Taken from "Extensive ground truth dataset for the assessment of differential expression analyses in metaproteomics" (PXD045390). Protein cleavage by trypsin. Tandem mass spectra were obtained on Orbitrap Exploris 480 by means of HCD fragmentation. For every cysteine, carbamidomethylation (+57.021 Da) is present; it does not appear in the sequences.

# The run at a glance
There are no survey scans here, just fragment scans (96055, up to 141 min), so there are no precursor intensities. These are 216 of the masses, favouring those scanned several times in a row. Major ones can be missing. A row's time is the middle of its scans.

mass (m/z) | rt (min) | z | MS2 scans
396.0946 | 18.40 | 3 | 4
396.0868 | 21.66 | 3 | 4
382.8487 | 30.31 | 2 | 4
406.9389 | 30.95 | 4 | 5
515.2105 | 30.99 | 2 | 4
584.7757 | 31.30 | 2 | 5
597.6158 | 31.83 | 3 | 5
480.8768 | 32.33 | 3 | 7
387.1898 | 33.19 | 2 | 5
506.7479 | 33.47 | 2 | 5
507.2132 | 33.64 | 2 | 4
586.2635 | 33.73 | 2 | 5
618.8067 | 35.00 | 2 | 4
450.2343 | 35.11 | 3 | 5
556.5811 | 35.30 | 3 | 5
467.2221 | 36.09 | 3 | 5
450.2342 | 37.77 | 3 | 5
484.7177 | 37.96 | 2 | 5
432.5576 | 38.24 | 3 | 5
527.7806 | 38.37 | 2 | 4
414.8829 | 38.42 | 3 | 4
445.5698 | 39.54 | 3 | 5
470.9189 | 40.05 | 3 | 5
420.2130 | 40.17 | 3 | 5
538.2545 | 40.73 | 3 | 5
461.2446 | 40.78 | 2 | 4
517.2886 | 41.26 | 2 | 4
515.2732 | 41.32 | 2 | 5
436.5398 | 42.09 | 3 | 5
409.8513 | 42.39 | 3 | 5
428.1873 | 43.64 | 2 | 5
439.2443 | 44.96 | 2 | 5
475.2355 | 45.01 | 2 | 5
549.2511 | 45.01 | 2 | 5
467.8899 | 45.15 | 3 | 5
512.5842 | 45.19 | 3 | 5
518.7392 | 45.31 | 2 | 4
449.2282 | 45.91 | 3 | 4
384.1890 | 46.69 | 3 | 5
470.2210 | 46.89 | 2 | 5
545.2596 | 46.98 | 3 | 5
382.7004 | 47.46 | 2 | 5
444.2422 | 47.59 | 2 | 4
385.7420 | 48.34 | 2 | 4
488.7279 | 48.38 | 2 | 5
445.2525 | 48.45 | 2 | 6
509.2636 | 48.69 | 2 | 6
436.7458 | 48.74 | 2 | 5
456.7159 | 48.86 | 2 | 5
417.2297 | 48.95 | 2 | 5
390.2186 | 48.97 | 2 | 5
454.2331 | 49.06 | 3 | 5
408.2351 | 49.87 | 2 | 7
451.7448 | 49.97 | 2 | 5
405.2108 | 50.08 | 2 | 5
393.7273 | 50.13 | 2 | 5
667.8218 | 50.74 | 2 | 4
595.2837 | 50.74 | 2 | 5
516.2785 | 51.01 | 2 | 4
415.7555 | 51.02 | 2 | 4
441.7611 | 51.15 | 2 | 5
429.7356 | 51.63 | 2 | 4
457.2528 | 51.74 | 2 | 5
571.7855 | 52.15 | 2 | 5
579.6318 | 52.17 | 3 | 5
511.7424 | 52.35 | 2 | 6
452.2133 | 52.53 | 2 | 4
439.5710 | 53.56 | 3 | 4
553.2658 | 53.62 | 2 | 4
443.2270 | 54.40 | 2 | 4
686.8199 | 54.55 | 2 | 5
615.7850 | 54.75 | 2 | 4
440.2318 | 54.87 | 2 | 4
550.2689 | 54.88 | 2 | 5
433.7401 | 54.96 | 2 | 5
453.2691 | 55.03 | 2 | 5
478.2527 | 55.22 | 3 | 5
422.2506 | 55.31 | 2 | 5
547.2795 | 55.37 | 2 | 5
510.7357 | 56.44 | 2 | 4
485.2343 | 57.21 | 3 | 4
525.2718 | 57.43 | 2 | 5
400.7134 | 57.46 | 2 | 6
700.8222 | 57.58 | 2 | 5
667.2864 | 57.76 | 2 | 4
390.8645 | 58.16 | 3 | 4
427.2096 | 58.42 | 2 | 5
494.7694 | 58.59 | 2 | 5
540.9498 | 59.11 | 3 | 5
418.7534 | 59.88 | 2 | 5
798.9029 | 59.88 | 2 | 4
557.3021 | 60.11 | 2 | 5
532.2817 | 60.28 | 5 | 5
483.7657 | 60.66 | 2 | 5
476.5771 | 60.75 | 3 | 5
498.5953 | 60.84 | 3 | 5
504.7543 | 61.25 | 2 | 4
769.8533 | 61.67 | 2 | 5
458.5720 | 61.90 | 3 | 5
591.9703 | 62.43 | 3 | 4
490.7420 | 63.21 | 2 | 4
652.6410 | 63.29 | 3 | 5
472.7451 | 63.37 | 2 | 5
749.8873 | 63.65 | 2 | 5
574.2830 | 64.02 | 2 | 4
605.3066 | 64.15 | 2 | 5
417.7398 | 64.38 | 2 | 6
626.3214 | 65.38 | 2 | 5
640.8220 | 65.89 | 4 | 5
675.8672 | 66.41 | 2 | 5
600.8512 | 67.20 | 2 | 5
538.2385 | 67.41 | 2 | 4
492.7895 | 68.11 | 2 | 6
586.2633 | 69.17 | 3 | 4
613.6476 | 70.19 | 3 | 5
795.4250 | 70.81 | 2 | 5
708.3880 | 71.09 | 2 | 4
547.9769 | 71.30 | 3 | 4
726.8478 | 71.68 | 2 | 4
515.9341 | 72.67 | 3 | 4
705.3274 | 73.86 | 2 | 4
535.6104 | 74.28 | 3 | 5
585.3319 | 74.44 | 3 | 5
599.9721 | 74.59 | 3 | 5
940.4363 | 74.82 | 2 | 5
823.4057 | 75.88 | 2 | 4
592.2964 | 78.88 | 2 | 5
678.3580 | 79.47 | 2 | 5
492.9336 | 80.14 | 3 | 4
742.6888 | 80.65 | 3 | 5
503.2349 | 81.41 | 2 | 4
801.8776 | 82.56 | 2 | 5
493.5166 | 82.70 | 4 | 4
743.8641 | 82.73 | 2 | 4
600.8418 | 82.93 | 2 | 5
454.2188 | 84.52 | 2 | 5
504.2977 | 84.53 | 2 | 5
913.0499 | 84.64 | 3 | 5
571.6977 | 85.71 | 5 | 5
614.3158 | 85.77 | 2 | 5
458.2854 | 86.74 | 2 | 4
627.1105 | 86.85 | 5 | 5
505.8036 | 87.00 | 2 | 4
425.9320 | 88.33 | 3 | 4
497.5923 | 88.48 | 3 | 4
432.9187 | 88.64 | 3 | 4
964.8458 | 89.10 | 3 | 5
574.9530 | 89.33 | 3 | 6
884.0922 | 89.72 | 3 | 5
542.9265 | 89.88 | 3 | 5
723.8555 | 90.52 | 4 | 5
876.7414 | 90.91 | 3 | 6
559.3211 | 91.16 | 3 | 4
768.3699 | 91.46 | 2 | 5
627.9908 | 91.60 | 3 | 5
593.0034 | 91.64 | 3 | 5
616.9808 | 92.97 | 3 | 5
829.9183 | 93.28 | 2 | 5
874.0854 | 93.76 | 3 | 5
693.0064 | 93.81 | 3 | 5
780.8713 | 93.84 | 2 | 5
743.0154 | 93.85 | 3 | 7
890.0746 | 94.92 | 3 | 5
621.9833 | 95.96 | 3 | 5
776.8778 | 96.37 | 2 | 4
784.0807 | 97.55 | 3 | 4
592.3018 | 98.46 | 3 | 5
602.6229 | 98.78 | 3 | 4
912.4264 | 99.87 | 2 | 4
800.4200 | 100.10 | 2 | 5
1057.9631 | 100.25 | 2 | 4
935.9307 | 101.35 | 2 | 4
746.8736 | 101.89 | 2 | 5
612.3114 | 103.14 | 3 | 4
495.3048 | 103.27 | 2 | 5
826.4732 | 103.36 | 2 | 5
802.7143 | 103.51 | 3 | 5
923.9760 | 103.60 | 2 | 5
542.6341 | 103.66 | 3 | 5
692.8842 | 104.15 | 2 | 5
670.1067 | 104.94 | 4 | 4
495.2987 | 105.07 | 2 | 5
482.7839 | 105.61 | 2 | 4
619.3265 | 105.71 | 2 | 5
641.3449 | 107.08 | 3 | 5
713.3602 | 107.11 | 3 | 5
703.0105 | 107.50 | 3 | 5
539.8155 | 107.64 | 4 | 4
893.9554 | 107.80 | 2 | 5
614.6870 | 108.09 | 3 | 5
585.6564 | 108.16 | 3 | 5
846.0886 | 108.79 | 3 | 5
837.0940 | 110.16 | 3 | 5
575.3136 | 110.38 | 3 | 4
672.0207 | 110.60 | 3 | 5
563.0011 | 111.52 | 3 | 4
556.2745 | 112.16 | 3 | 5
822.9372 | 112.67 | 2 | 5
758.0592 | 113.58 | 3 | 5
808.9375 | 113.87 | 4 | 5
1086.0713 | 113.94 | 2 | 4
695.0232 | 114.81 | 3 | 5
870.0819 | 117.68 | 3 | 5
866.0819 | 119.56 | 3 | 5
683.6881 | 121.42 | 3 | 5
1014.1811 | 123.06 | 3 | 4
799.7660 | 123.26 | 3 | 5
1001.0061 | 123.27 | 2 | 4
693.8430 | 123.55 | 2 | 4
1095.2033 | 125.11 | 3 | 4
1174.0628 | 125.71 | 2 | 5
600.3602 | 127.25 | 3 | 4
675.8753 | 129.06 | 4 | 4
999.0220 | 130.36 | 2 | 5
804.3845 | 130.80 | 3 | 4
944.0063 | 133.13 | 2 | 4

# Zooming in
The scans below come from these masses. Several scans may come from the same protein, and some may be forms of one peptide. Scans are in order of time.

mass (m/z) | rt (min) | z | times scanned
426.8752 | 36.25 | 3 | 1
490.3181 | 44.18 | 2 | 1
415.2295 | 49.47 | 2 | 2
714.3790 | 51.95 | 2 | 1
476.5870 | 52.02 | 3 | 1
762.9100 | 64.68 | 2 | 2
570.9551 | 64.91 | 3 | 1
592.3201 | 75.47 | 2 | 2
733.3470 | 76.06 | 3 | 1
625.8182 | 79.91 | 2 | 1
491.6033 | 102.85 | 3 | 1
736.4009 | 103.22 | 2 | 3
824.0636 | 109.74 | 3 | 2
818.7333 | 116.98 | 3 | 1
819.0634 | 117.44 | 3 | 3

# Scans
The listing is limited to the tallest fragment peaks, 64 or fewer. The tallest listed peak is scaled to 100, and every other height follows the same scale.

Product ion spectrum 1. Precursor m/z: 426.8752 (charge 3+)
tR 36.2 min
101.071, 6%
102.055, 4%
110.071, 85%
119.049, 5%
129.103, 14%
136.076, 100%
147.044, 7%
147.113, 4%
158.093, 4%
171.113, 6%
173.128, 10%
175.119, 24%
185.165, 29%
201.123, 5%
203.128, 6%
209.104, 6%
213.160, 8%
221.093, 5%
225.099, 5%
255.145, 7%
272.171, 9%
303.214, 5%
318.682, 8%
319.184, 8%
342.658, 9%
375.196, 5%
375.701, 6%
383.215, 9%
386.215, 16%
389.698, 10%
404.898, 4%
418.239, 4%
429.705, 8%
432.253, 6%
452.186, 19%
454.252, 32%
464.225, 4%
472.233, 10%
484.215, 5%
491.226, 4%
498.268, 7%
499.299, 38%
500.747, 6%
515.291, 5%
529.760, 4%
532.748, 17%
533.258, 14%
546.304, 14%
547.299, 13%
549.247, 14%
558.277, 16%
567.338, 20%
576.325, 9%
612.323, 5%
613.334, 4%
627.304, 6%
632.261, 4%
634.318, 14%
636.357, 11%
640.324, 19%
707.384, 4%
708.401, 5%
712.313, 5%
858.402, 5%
Annotation:
110.071  immonium H
136.076  immonium Y
158.093  y1-NH3
175.119  y1
221.093  b2
418.239  y4
429.705  y8++
529.760  y10++
533.258  y5
558.277  y11++
634.318  y6
858.402  y8
Best hit: YGSLSHTDAATR [very high]
Source protein: Rhamnose isomerase with a role in competition for nodulation (rhaI, Q1M5X0, Rhizobium johnstonii)
Further peaks fit a co-eluting peptide: RPM[+15.9949]APAHLNPR [z=3] - y2 272.171, y3 386.215, b4 472.233, y4 499.299, y5 636.357, b6 640.324

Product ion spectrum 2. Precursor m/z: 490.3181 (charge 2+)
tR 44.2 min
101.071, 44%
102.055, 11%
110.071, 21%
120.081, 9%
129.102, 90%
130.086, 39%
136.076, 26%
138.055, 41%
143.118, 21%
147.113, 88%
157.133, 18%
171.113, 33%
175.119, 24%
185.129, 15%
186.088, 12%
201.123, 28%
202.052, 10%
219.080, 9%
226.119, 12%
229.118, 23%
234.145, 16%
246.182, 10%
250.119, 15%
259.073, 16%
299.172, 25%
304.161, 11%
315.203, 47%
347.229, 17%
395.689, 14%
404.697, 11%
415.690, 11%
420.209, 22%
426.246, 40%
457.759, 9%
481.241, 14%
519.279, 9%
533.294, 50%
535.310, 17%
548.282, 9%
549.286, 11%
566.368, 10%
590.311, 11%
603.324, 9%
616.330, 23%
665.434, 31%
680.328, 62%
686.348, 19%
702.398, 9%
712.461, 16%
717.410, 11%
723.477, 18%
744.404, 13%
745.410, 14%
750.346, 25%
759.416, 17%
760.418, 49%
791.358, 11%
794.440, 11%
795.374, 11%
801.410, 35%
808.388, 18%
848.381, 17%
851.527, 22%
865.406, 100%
Annotation:
129.102  y1-H2O
130.086  y1-NH3
147.113  y1
201.123  y2-NH3
315.203  y3
566.368  b6
665.434  b7
723.477  y7
851.527  y9
Best hit: KGAPLVVPAK [very high]
Source protein: Cupin type-2 domain-containing protein (RL3113, Q1MEM6, Rhizobium johnstonii)
Further peaks fit a co-eluting peptide: LGQM[+15.9949]GETVK [z=2] - b2 171.113, y2 246.182, b3 299.172, y3 347.229, y5 533.294, y6 680.328, y7 808.388, y8 865.406

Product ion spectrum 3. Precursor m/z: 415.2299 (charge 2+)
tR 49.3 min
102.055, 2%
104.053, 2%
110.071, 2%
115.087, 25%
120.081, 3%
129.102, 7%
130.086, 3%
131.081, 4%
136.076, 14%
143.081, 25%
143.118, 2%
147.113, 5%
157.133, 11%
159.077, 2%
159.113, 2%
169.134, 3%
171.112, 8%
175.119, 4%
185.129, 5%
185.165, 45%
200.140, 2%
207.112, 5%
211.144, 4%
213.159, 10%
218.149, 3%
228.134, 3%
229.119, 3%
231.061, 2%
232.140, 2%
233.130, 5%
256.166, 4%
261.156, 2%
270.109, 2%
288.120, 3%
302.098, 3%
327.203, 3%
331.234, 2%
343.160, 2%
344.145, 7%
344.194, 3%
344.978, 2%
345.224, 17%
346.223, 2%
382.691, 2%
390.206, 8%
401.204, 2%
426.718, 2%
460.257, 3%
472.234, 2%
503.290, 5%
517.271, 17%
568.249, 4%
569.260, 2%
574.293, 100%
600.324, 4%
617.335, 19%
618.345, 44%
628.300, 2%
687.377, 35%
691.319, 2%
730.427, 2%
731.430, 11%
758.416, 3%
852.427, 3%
Annotation:
115.087  a2
143.081  b2
143.118  int. LG-CO
157.133  int. AL-CO
171.112  int. LG
175.119  y1
185.129  int. AL
228.134  int. LGG
229.119  int. DL
232.140  y2
256.166  b3
343.160  int. LGGD
344.194  y7++
345.224  y3
517.271  y5
574.293  y6
687.377  y7
758.416  y8
Best hit: AALGGDLGR [very high]
Source protein: Endoribonuclease-L-PSP family protein (RL2218, Q1MH57, Rhizobium johnstonii)

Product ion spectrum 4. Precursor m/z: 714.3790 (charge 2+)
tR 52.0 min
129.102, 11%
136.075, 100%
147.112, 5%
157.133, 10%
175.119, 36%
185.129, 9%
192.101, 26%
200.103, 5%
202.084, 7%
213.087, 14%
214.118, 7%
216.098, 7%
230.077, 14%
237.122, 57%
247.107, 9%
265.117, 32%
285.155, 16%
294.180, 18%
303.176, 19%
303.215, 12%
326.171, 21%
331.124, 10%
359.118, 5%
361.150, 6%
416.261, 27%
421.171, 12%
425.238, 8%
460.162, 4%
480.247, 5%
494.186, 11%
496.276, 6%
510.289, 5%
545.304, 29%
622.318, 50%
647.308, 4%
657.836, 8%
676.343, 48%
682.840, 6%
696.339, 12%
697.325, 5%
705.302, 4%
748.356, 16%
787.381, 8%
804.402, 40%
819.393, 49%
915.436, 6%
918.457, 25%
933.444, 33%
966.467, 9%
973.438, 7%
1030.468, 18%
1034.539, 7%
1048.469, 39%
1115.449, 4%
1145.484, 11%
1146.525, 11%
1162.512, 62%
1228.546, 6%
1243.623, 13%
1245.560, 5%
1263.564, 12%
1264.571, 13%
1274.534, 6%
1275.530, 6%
Annotation:
157.133  a2
175.119  y1
185.129  b2
303.215  y2
326.171  int. PDL
331.124  int. TDN
425.238  int. PDLV
496.276  int. PDLVA
510.289  b5
622.318  y11++
647.308  y5
657.836  y12++
748.356  y6
819.393  y7
918.457  y8
1243.623  y11
Best hit: IAPDLVATDNDKR [very high]
Source protein: Rhamnose isomerase with a role in competition for nodulation (rhaI, Q1M5X0, Rhizobium johnstonii)
Further peaks fit a co-eluting peptide: YTNDEQMELQR [z=2] - b2 265.117, y2 303.176, y3 416.261, b4 494.186, y4 545.304, y5 676.343, y6 804.402, y7 933.444, y8 1048.469, y9 1162.512, y10 1263.564

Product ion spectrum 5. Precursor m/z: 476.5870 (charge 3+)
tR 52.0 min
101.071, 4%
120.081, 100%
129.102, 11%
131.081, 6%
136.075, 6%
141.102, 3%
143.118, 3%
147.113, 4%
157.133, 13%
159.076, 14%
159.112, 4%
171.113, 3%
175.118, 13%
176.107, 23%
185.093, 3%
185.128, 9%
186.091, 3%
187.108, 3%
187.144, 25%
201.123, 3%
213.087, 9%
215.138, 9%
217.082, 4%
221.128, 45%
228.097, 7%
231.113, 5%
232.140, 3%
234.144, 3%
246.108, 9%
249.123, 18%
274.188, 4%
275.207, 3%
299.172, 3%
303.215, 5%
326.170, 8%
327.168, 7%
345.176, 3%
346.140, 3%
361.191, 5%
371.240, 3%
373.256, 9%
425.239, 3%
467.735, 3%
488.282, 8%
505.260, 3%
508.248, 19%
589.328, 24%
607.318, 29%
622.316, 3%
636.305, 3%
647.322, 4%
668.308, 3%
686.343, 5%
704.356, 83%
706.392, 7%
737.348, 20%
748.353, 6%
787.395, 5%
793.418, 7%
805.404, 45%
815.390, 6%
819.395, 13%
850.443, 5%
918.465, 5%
Same neutral mass as scan 4, at another charge and at about the same time. Recurring here: that scan's b2, y1, y2, y6, y7, y8 and y11++.
Annotation:
157.133  a2
175.118  y1
185.128  b2
303.215  y2
622.316  y11++
748.353  y6
819.395  y7
918.465  y8
Best hit: IAPDLVATDNDKR [high]
Source protein: Rhamnose isomerase with a role in competition for nodulation (rhaI, Q1M5X0, Rhizobium johnstonii)
Further peaks fit a co-eluting peptide: TGSVVFEGR [z=2] - b2 159.076, y2 232.140, b3 246.108, b4 345.176, y4 508.248, y5 607.318, y6 706.392, y7 793.418, y8 850.443

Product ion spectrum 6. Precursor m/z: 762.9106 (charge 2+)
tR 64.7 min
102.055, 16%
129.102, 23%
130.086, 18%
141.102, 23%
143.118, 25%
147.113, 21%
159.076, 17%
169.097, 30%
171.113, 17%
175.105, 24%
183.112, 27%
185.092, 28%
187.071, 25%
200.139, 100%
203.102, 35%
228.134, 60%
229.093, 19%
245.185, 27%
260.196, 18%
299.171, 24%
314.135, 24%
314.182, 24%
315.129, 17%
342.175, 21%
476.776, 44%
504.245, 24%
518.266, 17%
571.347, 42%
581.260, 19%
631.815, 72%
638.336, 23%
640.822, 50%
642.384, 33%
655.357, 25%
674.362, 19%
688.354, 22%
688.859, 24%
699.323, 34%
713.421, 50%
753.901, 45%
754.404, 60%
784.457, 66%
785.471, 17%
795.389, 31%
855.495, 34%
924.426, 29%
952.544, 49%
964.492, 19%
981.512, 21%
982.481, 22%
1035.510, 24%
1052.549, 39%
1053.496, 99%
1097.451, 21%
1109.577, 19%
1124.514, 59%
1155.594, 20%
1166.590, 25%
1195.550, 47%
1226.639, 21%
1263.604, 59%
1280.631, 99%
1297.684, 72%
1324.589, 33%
Annotation:
102.055  immonium E
141.102  int. PA-CO
143.118  int. VA-CO
159.076  int. AS
169.097  int. PA
171.113  int. VA
200.139  a2
228.134  b2
229.093  int. GGGG
245.185  y2
299.171  b3
518.266  b11-NH3++
631.815  b15-H2O++
640.822  b15++
655.357  b6
688.354  b16-H2O++
688.859  b16-H2O++ isotope
753.901  precursor-H2O++
754.404  precursor-NH3++
964.492  b10-NH3
981.512  b10
1035.510  b11-NH3
1052.549  b11
1109.577  b12
1166.590  b13
1226.639  y14
1263.604  b15-NH3
1280.631  b15
1297.684  y15
Best hit: QVAAERPASAAGGGGII [very high]
Source protein: Rhamnose isomerase with a role in competition for nodulation (rhaI, Q1M5X0, Rhizobium johnstonii)
Further peaks fit a co-eluting peptide: TTEAAEETLTDSMK [z=2] - y1 147.113, b2 203.102, y5 581.260, y7 795.389, y10 1124.514, y11 1195.550, y12 1324.589

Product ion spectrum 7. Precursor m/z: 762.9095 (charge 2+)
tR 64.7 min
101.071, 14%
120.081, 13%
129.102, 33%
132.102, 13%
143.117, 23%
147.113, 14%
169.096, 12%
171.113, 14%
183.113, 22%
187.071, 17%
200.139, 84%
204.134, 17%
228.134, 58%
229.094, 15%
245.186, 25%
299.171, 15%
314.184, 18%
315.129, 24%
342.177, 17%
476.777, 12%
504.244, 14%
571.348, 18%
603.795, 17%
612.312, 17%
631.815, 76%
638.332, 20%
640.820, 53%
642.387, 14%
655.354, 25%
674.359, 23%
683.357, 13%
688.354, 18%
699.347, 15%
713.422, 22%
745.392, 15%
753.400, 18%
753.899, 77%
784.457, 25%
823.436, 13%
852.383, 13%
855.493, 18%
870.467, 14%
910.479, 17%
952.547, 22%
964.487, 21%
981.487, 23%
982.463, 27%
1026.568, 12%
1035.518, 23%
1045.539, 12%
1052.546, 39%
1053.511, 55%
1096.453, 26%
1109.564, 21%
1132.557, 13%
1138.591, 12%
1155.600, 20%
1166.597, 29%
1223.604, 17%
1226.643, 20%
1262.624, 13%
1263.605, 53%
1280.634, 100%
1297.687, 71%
The same precursor as scan 6 and at about the same time. Shared peaks include scan 6's b11, b12, b13, b15, b15++, y2, y14 and y15.
Annotation:
101.071  a1
132.102  y1
143.117  int. VA-CO
169.096  int. PA
171.113  int. VA
200.139  a2
228.134  b2
229.094  int. GGGG
245.186  y2
299.171  b3
603.795  b14-NH3++
612.312  b14++
631.815  b15-H2O++
638.332  b6-NH3
640.820  b15++
655.354  b6
688.354  b16-H2O++
753.899  precursor-H2O++
823.436  b8
870.467  y11
910.479  b9
964.487  b10-NH3
1026.568  y12
1035.518  b11-NH3
1052.546  b11
1109.564  b12
1138.591  y13-NH3
1155.600  y13
1166.597  b13
1223.604  b14
1226.643  y14
1262.624  b15-H2O
1263.605  b15-NH3
1280.634  b15
1297.687  y15
Best hit: QVAAERPASAAGGGGII [very high]
Source protein: Rhamnose isomerase with a role in competition for nodulation (rhaI, Q1M5X0, Rhizobium johnstonii)

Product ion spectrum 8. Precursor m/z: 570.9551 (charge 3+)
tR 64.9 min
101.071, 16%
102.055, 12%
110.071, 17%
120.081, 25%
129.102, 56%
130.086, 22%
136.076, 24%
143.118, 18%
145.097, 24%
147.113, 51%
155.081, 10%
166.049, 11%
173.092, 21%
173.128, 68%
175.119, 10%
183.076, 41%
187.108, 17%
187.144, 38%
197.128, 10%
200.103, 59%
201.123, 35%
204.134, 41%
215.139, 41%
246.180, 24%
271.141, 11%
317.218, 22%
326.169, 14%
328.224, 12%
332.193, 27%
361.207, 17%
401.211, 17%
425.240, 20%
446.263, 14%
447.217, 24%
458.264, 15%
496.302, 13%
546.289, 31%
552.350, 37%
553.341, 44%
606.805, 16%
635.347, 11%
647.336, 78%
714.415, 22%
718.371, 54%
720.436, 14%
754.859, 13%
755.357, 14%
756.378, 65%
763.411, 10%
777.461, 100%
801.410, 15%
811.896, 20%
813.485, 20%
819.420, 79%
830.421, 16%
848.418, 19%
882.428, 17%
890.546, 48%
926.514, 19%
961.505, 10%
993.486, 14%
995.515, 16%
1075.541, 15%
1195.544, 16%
Annotation:
101.071  immonium Q
102.055  immonium E
110.071  immonium H
129.102  y1-H2O
130.086  y1-NH3
147.113  y1
183.076  b2-NH3
187.108  y2-NH3
200.103  b2
204.134  y2
271.141  b3
317.218  y3
446.263  y4
606.805  y10++
756.378  y13++
811.896  y14-NH3++
848.418  y7
961.505  y8
1075.541  y9
Best hit: AQAVEHNLECIEIGK [very high]
Source protein: Rhamnose isomerase with a role in competition for nodulation (rhaI, Q1M5X0, Rhizobium johnstonii)
Further peaks fit a co-eluting peptide: KPVQVPAGITATVDGQK [z=3] - y3 332.193, y4 447.217, y5 546.289, b5 552.350, y6 647.336, y7 718.371, b7 720.436, b8 777.461, y8 819.420, b9 890.546

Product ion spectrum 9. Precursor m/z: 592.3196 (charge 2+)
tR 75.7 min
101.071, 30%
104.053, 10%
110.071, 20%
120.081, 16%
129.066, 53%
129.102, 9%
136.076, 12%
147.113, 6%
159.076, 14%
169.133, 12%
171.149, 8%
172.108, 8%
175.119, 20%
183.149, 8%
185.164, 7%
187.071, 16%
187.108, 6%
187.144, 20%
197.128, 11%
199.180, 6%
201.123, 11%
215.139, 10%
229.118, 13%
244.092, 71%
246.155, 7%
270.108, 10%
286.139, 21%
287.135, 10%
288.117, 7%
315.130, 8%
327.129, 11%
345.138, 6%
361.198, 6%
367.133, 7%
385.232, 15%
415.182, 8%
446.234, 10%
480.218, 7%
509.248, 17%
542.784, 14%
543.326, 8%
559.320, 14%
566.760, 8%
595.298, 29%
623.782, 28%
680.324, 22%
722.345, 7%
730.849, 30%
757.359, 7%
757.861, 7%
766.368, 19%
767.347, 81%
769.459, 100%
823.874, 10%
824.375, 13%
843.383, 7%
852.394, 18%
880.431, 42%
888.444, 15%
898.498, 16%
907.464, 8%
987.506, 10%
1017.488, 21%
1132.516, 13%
Annotation:
159.076  a2
175.119  y1
187.071  b2
246.155  y2
286.139  b3
385.232  y7++
415.182  b4
446.234  y4
559.320  y5
769.459  y7
898.498  y8
Best hit: ADVEPILAEAR [very high]
Source protein: Rhamnose isomerase with a role in competition for nodulation (rhaI, Q1M5X0, Rhizobium johnstonii)
Further peaks fit a co-eluting peptide: AGDATINDHLGDAYWR [z=3] - b2 129.066, b3 244.092, b4 315.130, y2 361.198, y4 595.298, y6 767.347, y7 880.431, y8 1017.488, y9 1132.516

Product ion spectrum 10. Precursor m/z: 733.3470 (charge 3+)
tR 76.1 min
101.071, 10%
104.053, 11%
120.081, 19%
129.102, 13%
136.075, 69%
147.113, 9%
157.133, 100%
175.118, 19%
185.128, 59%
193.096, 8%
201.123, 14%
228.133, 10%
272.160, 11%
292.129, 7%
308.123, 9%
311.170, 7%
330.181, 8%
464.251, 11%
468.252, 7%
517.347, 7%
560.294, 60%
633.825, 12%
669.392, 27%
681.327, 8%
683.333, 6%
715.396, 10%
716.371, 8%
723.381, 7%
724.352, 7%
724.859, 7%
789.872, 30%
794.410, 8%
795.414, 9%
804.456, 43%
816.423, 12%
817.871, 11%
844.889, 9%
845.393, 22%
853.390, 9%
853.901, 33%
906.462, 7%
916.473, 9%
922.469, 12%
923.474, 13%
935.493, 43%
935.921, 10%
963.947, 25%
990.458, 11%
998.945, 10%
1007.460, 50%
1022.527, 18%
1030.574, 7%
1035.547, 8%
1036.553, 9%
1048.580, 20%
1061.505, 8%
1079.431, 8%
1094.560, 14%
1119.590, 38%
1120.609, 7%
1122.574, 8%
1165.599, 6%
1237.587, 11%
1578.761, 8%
Annotation:
101.071  immonium Q
104.053  immonium M
136.075  immonium Y
157.133  a2
175.118  y1
185.128  b2
201.123  int. LS
272.160  b3
292.129  int. YQ
308.123  int. SGY
311.170  b4-H2O
468.252  y8++
517.347  y4
789.872  y14++
804.456  y7
844.889  y15-H2O++
845.393  y15-NH3++
853.901  y15++
935.493  y8
963.947  y17++
998.945  y18-NH3++
1007.460  y18++
1030.574  y9-H2O
1048.580  y9
1079.431  b10
Best hit: ALSGYQDDNDALMASETLKR [very high]
Source protein: Rhamnose isomerase with a role in competition for nodulation (rhaI, Q1M5X0, Rhizobium johnstonii)

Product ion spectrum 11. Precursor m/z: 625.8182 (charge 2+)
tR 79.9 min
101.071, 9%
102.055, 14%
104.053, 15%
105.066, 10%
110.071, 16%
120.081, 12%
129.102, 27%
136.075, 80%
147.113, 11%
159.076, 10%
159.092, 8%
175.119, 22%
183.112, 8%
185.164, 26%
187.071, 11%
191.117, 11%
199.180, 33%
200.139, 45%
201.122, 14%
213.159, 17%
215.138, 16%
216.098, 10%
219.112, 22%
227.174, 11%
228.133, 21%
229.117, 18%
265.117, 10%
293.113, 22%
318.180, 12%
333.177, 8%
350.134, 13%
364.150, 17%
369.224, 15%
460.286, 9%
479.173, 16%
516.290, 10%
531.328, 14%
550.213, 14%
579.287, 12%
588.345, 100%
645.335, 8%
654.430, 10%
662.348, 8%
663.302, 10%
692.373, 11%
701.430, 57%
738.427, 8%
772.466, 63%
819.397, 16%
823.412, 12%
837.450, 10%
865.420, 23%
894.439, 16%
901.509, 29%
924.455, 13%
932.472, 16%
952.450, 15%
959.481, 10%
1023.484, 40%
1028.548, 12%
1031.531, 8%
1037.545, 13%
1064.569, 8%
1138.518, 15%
Annotation:
102.055  immonium E
136.075  immonium Y
159.076  a2
175.119  y1
187.071  b2
350.134  b3
364.150  int. YEA
460.286  y4
479.173  b4
531.328  y5
550.213  b5
588.345  y6
663.302  b6
701.430  y7
772.466  y8
901.509  y9
1064.569  y10
Best hit: ADYEALGATLAR [high]
Source protein: Rhamnose isomerase with a role in competition for nodulation (rhaI, Q1M5X0, Rhizobium johnstonii)
Further peaks fit a co-eluting peptide: IDASGYEFPPR [z=2] - b2 229.117, y3 369.224, y4 516.290, y5 645.335, y7 865.420, y8 952.450, y9 1023.484, y10 1138.518

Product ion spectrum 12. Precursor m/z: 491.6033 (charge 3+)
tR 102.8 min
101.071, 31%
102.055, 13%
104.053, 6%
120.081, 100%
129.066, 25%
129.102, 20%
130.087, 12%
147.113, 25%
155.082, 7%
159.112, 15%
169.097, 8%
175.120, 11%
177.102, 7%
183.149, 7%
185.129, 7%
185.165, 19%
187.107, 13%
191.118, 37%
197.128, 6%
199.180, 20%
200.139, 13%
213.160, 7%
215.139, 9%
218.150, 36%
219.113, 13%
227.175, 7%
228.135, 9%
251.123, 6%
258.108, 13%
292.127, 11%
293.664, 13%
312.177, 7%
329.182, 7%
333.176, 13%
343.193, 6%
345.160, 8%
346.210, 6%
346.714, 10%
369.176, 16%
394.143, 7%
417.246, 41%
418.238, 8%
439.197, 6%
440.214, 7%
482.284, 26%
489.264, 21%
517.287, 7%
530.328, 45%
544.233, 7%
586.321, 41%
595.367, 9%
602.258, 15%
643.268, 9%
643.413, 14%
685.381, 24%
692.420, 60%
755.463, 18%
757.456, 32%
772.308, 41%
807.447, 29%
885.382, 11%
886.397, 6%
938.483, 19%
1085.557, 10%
Annotation:
101.071  a2
102.055  immonium E
129.066  b2
129.102  y1-H2O
130.087  y1-NH3
147.113  y1
200.139  y2-H2O
218.150  y2
258.108  b3
329.182  y3-NH3
345.160  int. LCA
346.210  y3
417.246  y4
530.328  y5
602.258  b6
643.413  y6
757.456  y7
Best hit: GAELCAINILAQAK via the M+1 peak [very high]
Source protein: Endoribonuclease-L-PSP family protein (RL2218, Q1MH57, Rhizobium johnstonii)

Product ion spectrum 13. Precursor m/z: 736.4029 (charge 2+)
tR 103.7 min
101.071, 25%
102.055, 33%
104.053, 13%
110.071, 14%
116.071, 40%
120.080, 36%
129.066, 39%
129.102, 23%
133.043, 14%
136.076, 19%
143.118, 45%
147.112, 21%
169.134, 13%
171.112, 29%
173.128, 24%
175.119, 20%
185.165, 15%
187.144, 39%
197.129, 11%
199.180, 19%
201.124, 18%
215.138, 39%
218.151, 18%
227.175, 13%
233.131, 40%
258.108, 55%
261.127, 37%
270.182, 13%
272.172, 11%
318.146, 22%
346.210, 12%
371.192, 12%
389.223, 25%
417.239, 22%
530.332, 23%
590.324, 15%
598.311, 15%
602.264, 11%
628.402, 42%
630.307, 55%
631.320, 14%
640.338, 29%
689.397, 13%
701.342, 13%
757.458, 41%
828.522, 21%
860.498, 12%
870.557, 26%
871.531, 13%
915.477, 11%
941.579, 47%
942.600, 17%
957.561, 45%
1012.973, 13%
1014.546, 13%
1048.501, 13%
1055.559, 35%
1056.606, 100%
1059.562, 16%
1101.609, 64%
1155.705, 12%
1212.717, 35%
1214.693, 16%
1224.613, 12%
Annotation:
101.071  a2
102.055  immonium E
129.066  b2
129.102  y1-H2O
133.043  immonium C(cam)
147.112  y1
201.124  y2-NH3
218.151  y2
258.108  b3
346.210  y3
371.192  b4
417.239  y4
530.332  y5
602.264  b6
757.458  y7
941.579  y9
1055.559  b10
1101.609  y10
1214.693  y11
Best hit: GAELCAINILAQAK [very high]
Source protein: Endoribonuclease-L-PSP family protein (RL2218, Q1MH57, Rhizobium johnstonii)

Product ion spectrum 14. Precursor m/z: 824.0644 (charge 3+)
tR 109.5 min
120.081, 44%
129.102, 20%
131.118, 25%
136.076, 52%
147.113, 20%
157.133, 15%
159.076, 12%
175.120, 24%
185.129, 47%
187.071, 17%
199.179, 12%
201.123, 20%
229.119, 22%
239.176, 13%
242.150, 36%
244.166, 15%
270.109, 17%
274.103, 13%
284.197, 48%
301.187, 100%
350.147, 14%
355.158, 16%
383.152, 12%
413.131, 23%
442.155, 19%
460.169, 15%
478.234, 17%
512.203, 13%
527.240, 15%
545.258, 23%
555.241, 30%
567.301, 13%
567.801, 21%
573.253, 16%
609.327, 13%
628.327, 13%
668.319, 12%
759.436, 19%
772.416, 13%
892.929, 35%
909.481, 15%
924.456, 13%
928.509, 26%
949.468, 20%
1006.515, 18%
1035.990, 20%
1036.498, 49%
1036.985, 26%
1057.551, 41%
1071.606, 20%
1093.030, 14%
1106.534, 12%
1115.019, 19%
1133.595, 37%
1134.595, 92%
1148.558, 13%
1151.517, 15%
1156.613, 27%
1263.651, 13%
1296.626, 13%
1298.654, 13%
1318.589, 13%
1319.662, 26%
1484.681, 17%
Annotation:
120.081  immonium F
129.102  y1-H2O
136.076  immonium Y
147.113  y1
159.076  a2
187.071  b2
274.103  a3
284.197  int. LLG
301.187  y3
442.155  b5-H2O
460.169  b5
545.258  a6
555.241  b6-H2O
573.253  b6
668.319  b7-H2O
772.416  y7
892.929  y16++
928.509  y9
949.468  y17++
1057.551  y10
1151.517  b11
1156.613  y11
1319.662  y12
Best hit: ADDGTLLGM[+15.9949]NFYVEGVDDKLPGK [very high]
Source protein: Basic membrane lipoprotein (bmpA, Q1MGQ4, Rhizobium johnstonii)

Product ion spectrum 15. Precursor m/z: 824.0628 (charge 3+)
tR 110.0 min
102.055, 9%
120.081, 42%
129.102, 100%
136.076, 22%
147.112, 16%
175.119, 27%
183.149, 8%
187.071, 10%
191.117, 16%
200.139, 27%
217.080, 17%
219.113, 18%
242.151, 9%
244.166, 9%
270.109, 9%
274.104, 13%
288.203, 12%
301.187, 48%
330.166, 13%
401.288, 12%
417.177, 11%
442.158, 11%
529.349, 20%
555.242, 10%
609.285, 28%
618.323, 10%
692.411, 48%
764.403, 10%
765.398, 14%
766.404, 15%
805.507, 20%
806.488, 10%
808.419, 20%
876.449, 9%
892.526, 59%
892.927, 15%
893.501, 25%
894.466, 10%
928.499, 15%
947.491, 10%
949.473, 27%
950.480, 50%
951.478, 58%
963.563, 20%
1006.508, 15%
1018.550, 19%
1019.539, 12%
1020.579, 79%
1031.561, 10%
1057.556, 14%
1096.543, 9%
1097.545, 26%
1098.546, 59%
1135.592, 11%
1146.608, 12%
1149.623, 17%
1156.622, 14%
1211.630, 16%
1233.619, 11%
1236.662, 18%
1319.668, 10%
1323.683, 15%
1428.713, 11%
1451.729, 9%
Same precursor as scan 14 and at about the same time. Recurring here: that scan's y1, y3, y9, y10, y11, y12, y16++ and y17++.
Annotation:
102.055  immonium E
120.081  immonium F
129.102  y1-H2O
136.076  immonium Y
147.112  y1
187.071  b2
274.104  a3
301.187  y3
442.158  b5-H2O
555.242  b6-H2O
892.927  y16++
928.499  y9
949.473  y17++
1057.556  y10
1156.622  y11
1319.668  y12
Best hit: ADDGTLLGM[+15.9949]NFYVEGVDDKLPGK [high]
Source protein: Basic membrane lipoprotein (bmpA, Q1MGQ4, Rhizobium johnstonii)
Further peaks fit a co-eluting peptide: AKPPEGIDPIGASSEGASLYQLIR [z=3] - y1 175.119, b2 200.139, y2 288.203, y3 401.288, y5 692.411, b8 808.419, y7 892.526, y8 963.563, b10 1018.550, y9 1020.579, b12 1146.608, y10 1149.623, y11 1236.662, y12 1323.683

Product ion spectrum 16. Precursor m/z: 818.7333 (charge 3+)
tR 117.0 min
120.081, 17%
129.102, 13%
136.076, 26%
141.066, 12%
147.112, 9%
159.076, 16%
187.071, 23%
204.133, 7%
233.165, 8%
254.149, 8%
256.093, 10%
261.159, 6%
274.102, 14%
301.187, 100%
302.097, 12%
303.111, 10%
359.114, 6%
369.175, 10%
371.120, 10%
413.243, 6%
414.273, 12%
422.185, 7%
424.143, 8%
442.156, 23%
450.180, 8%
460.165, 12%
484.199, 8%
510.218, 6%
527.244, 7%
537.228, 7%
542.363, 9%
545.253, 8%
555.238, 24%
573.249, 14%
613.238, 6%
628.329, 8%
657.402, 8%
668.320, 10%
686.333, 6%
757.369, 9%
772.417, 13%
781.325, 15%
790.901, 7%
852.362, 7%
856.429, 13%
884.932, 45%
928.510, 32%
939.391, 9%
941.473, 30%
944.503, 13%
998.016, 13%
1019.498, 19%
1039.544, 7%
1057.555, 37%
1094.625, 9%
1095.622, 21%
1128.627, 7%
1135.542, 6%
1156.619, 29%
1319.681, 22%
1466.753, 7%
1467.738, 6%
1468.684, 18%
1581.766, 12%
Compared with scan 15, the neutral mass is about 15.99 Da lighter. Shared peaks include that scan's b2, y1, y3, y9, y10, y11 and y12. Shifted by that mass, divided by the ion's charge: scan 15's y16++ to 884.932, y17++ to 941.473.
Annotation:
120.081  immonium F
129.102  y1-H2O
136.076  immonium Y
147.112  y1
159.076  a2
187.071  b2
204.133  y2
274.102  a3
301.187  y3
302.097  b3
303.111  int. GMN
414.273  y4
442.156  b5-H2O
450.180  int. GMNF
460.165  b5
542.363  y5
545.253  a6
555.238  b6-H2O
573.249  b6
668.320  b7-H2O
686.333  b7
772.417  y7
790.901  y14++
856.429  y15++
884.932  y16++
928.510  y9
941.473  y17++
998.016  y18++
1039.544  y10-H2O
1057.555  y10
1156.619  y11
1319.681  y12
1466.753  y13
Best hit: ADDGTLLGMNFYVEGVDDKLPGK [very high]
Source protein: Basic membrane lipoprotein (bmpA, Q1MGQ4, Rhizobium johnstonii)

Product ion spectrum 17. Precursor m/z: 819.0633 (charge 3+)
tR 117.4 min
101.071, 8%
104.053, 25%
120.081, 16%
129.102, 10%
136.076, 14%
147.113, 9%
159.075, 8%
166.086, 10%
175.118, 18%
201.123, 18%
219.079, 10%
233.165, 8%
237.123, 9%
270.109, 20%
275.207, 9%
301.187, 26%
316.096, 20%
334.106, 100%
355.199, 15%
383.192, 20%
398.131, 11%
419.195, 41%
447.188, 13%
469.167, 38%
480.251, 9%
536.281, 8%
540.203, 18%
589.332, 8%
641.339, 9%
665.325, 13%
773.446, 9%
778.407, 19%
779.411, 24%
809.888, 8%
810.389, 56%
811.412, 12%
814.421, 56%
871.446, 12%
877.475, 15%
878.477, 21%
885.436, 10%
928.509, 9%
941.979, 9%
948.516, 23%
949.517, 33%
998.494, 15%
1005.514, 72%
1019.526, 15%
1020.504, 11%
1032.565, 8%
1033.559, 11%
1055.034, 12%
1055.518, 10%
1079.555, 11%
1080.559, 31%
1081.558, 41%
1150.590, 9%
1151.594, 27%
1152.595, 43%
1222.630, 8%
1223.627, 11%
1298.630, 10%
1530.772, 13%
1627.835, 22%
Against scan 16, this peptide measures about 0.99 Da heavier. The peaks in common include that scan's y1, y3 and y9. Moved by the same mass, divided by the ion's charge: scan 16's y16++ to 885.436, y17++ to 941.979, y18++ to 998.494.
Annotation:
104.053  immonium M
120.081  immonium F
129.102  y1-H2O
136.076  immonium Y
147.113  y1
159.075  a2
301.187  y3
885.436  y16++
928.509  y9
941.979  y17++
998.494  y18++
Best hit: ADDGTLLGMN[+0.9840]FYVEGVDDKLPGK [low]
Source protein: Basic membrane lipoprotein (bmpA, Q1MGQ4, Rhizobium johnstonii), if the peptide is right

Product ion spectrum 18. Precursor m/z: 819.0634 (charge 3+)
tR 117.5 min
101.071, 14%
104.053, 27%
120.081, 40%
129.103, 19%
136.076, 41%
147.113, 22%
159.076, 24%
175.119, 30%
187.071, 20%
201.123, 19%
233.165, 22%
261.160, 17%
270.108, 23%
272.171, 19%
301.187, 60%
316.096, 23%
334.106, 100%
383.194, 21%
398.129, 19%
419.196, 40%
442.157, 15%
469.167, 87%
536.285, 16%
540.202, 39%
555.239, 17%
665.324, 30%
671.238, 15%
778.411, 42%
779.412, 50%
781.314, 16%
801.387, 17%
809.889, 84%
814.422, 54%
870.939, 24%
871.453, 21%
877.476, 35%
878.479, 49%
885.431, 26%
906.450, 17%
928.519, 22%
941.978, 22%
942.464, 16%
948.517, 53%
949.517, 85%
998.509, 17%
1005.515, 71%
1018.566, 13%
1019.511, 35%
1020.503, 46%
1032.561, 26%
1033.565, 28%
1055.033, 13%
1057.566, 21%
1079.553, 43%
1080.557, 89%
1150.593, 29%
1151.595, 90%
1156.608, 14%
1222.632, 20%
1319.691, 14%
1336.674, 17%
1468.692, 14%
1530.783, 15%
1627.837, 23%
Compared with scan 16, this peptide measures about 0.99 Da heavier. The peaks in common include scan 16's b2, y1, y3, y9, y10, y11 and y12. Shifted by that mass, divided by the ion's charge: that scan's y16++ to 885.431, y17++ to 941.978, y18++ to 998.509.
Annotation:
104.053  immonium M
120.081  immonium F
129.103  y1-H2O
136.076  immonium Y
147.113  y1
159.076  a2
187.071  b2
301.187  y3
442.157  b5-H2O
555.239  b6-H2O
885.431  y16++
928.519  y9
941.978  y17++
998.509  y18++
1057.566  y10
1156.608  y11
1319.691  y12
Best hit: ADDGTLLGMN[+0.9840]FYVEGVDDKLPGK [high]
Source protein: Basic membrane lipoprotein (bmpA, Q1MGQ4, Rhizobium johnstonii)

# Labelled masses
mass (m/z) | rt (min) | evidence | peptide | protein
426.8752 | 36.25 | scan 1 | YGSLSHTDAATR | rhaI
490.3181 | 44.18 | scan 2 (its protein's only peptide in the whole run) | KGAPLVVPAK | Cupin type-2 domain-containing protein (Q1MEM6) (rests on one peptide)
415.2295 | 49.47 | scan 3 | AALGGDLGR | Endoribonuclease-L-PSP family protein (Q1MH57)
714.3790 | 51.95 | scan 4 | IAPDLVATDNDKR | rhaI
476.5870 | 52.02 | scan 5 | IAPDLVATDNDKR | rhaI
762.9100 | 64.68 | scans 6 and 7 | QVAAERPASAAGGGGII | rhaI
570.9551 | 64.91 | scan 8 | AQAVEHNLECIEIGK | rhaI
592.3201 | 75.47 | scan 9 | ADVEPILAEAR | rhaI
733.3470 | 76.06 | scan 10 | ALSGYQDDNDALMASETLKR | rhaI
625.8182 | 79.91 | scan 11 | ADYEALGATLAR | rhaI
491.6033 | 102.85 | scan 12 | GAELCAINILAQAK via the M+1 peak | Endoribonuclease-L-PSP family protein (Q1MH57)
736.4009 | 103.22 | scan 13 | GAELCAINILAQAK | Endoribonuclease-L-PSP family protein (Q1MH57)
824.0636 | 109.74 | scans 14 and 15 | ADDGTLLGM[+15.9949]NFYVEGVDDKLPGK | bmpA
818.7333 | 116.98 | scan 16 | ADDGTLLGMNFYVEGVDDKLPGK | bmpA
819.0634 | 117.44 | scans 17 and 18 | ADDGTLLGMN[+0.9840]FYVEGVDDKLPGK | bmpA

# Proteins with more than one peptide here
- Scans 1, 4, 5, 6, 7, 8, 9, 10 and 11: 7 peptides of Rhamnose isomerase with a role in competition for nodulation (rhaI, Q1M5X0, Rhizobium johnstonii). These scans cover residues 6-18, 24-35, 143-169, 360-379, 383-393 and 414-430 of its 430 residues.
- Scans 3, 12 and 13: 2 peptides of Endoribonuclease-L-PSP family protein (RL2218, Q1MH57, Rhizobium johnstonii). These scans cover residues 67-89 of its 156 residues.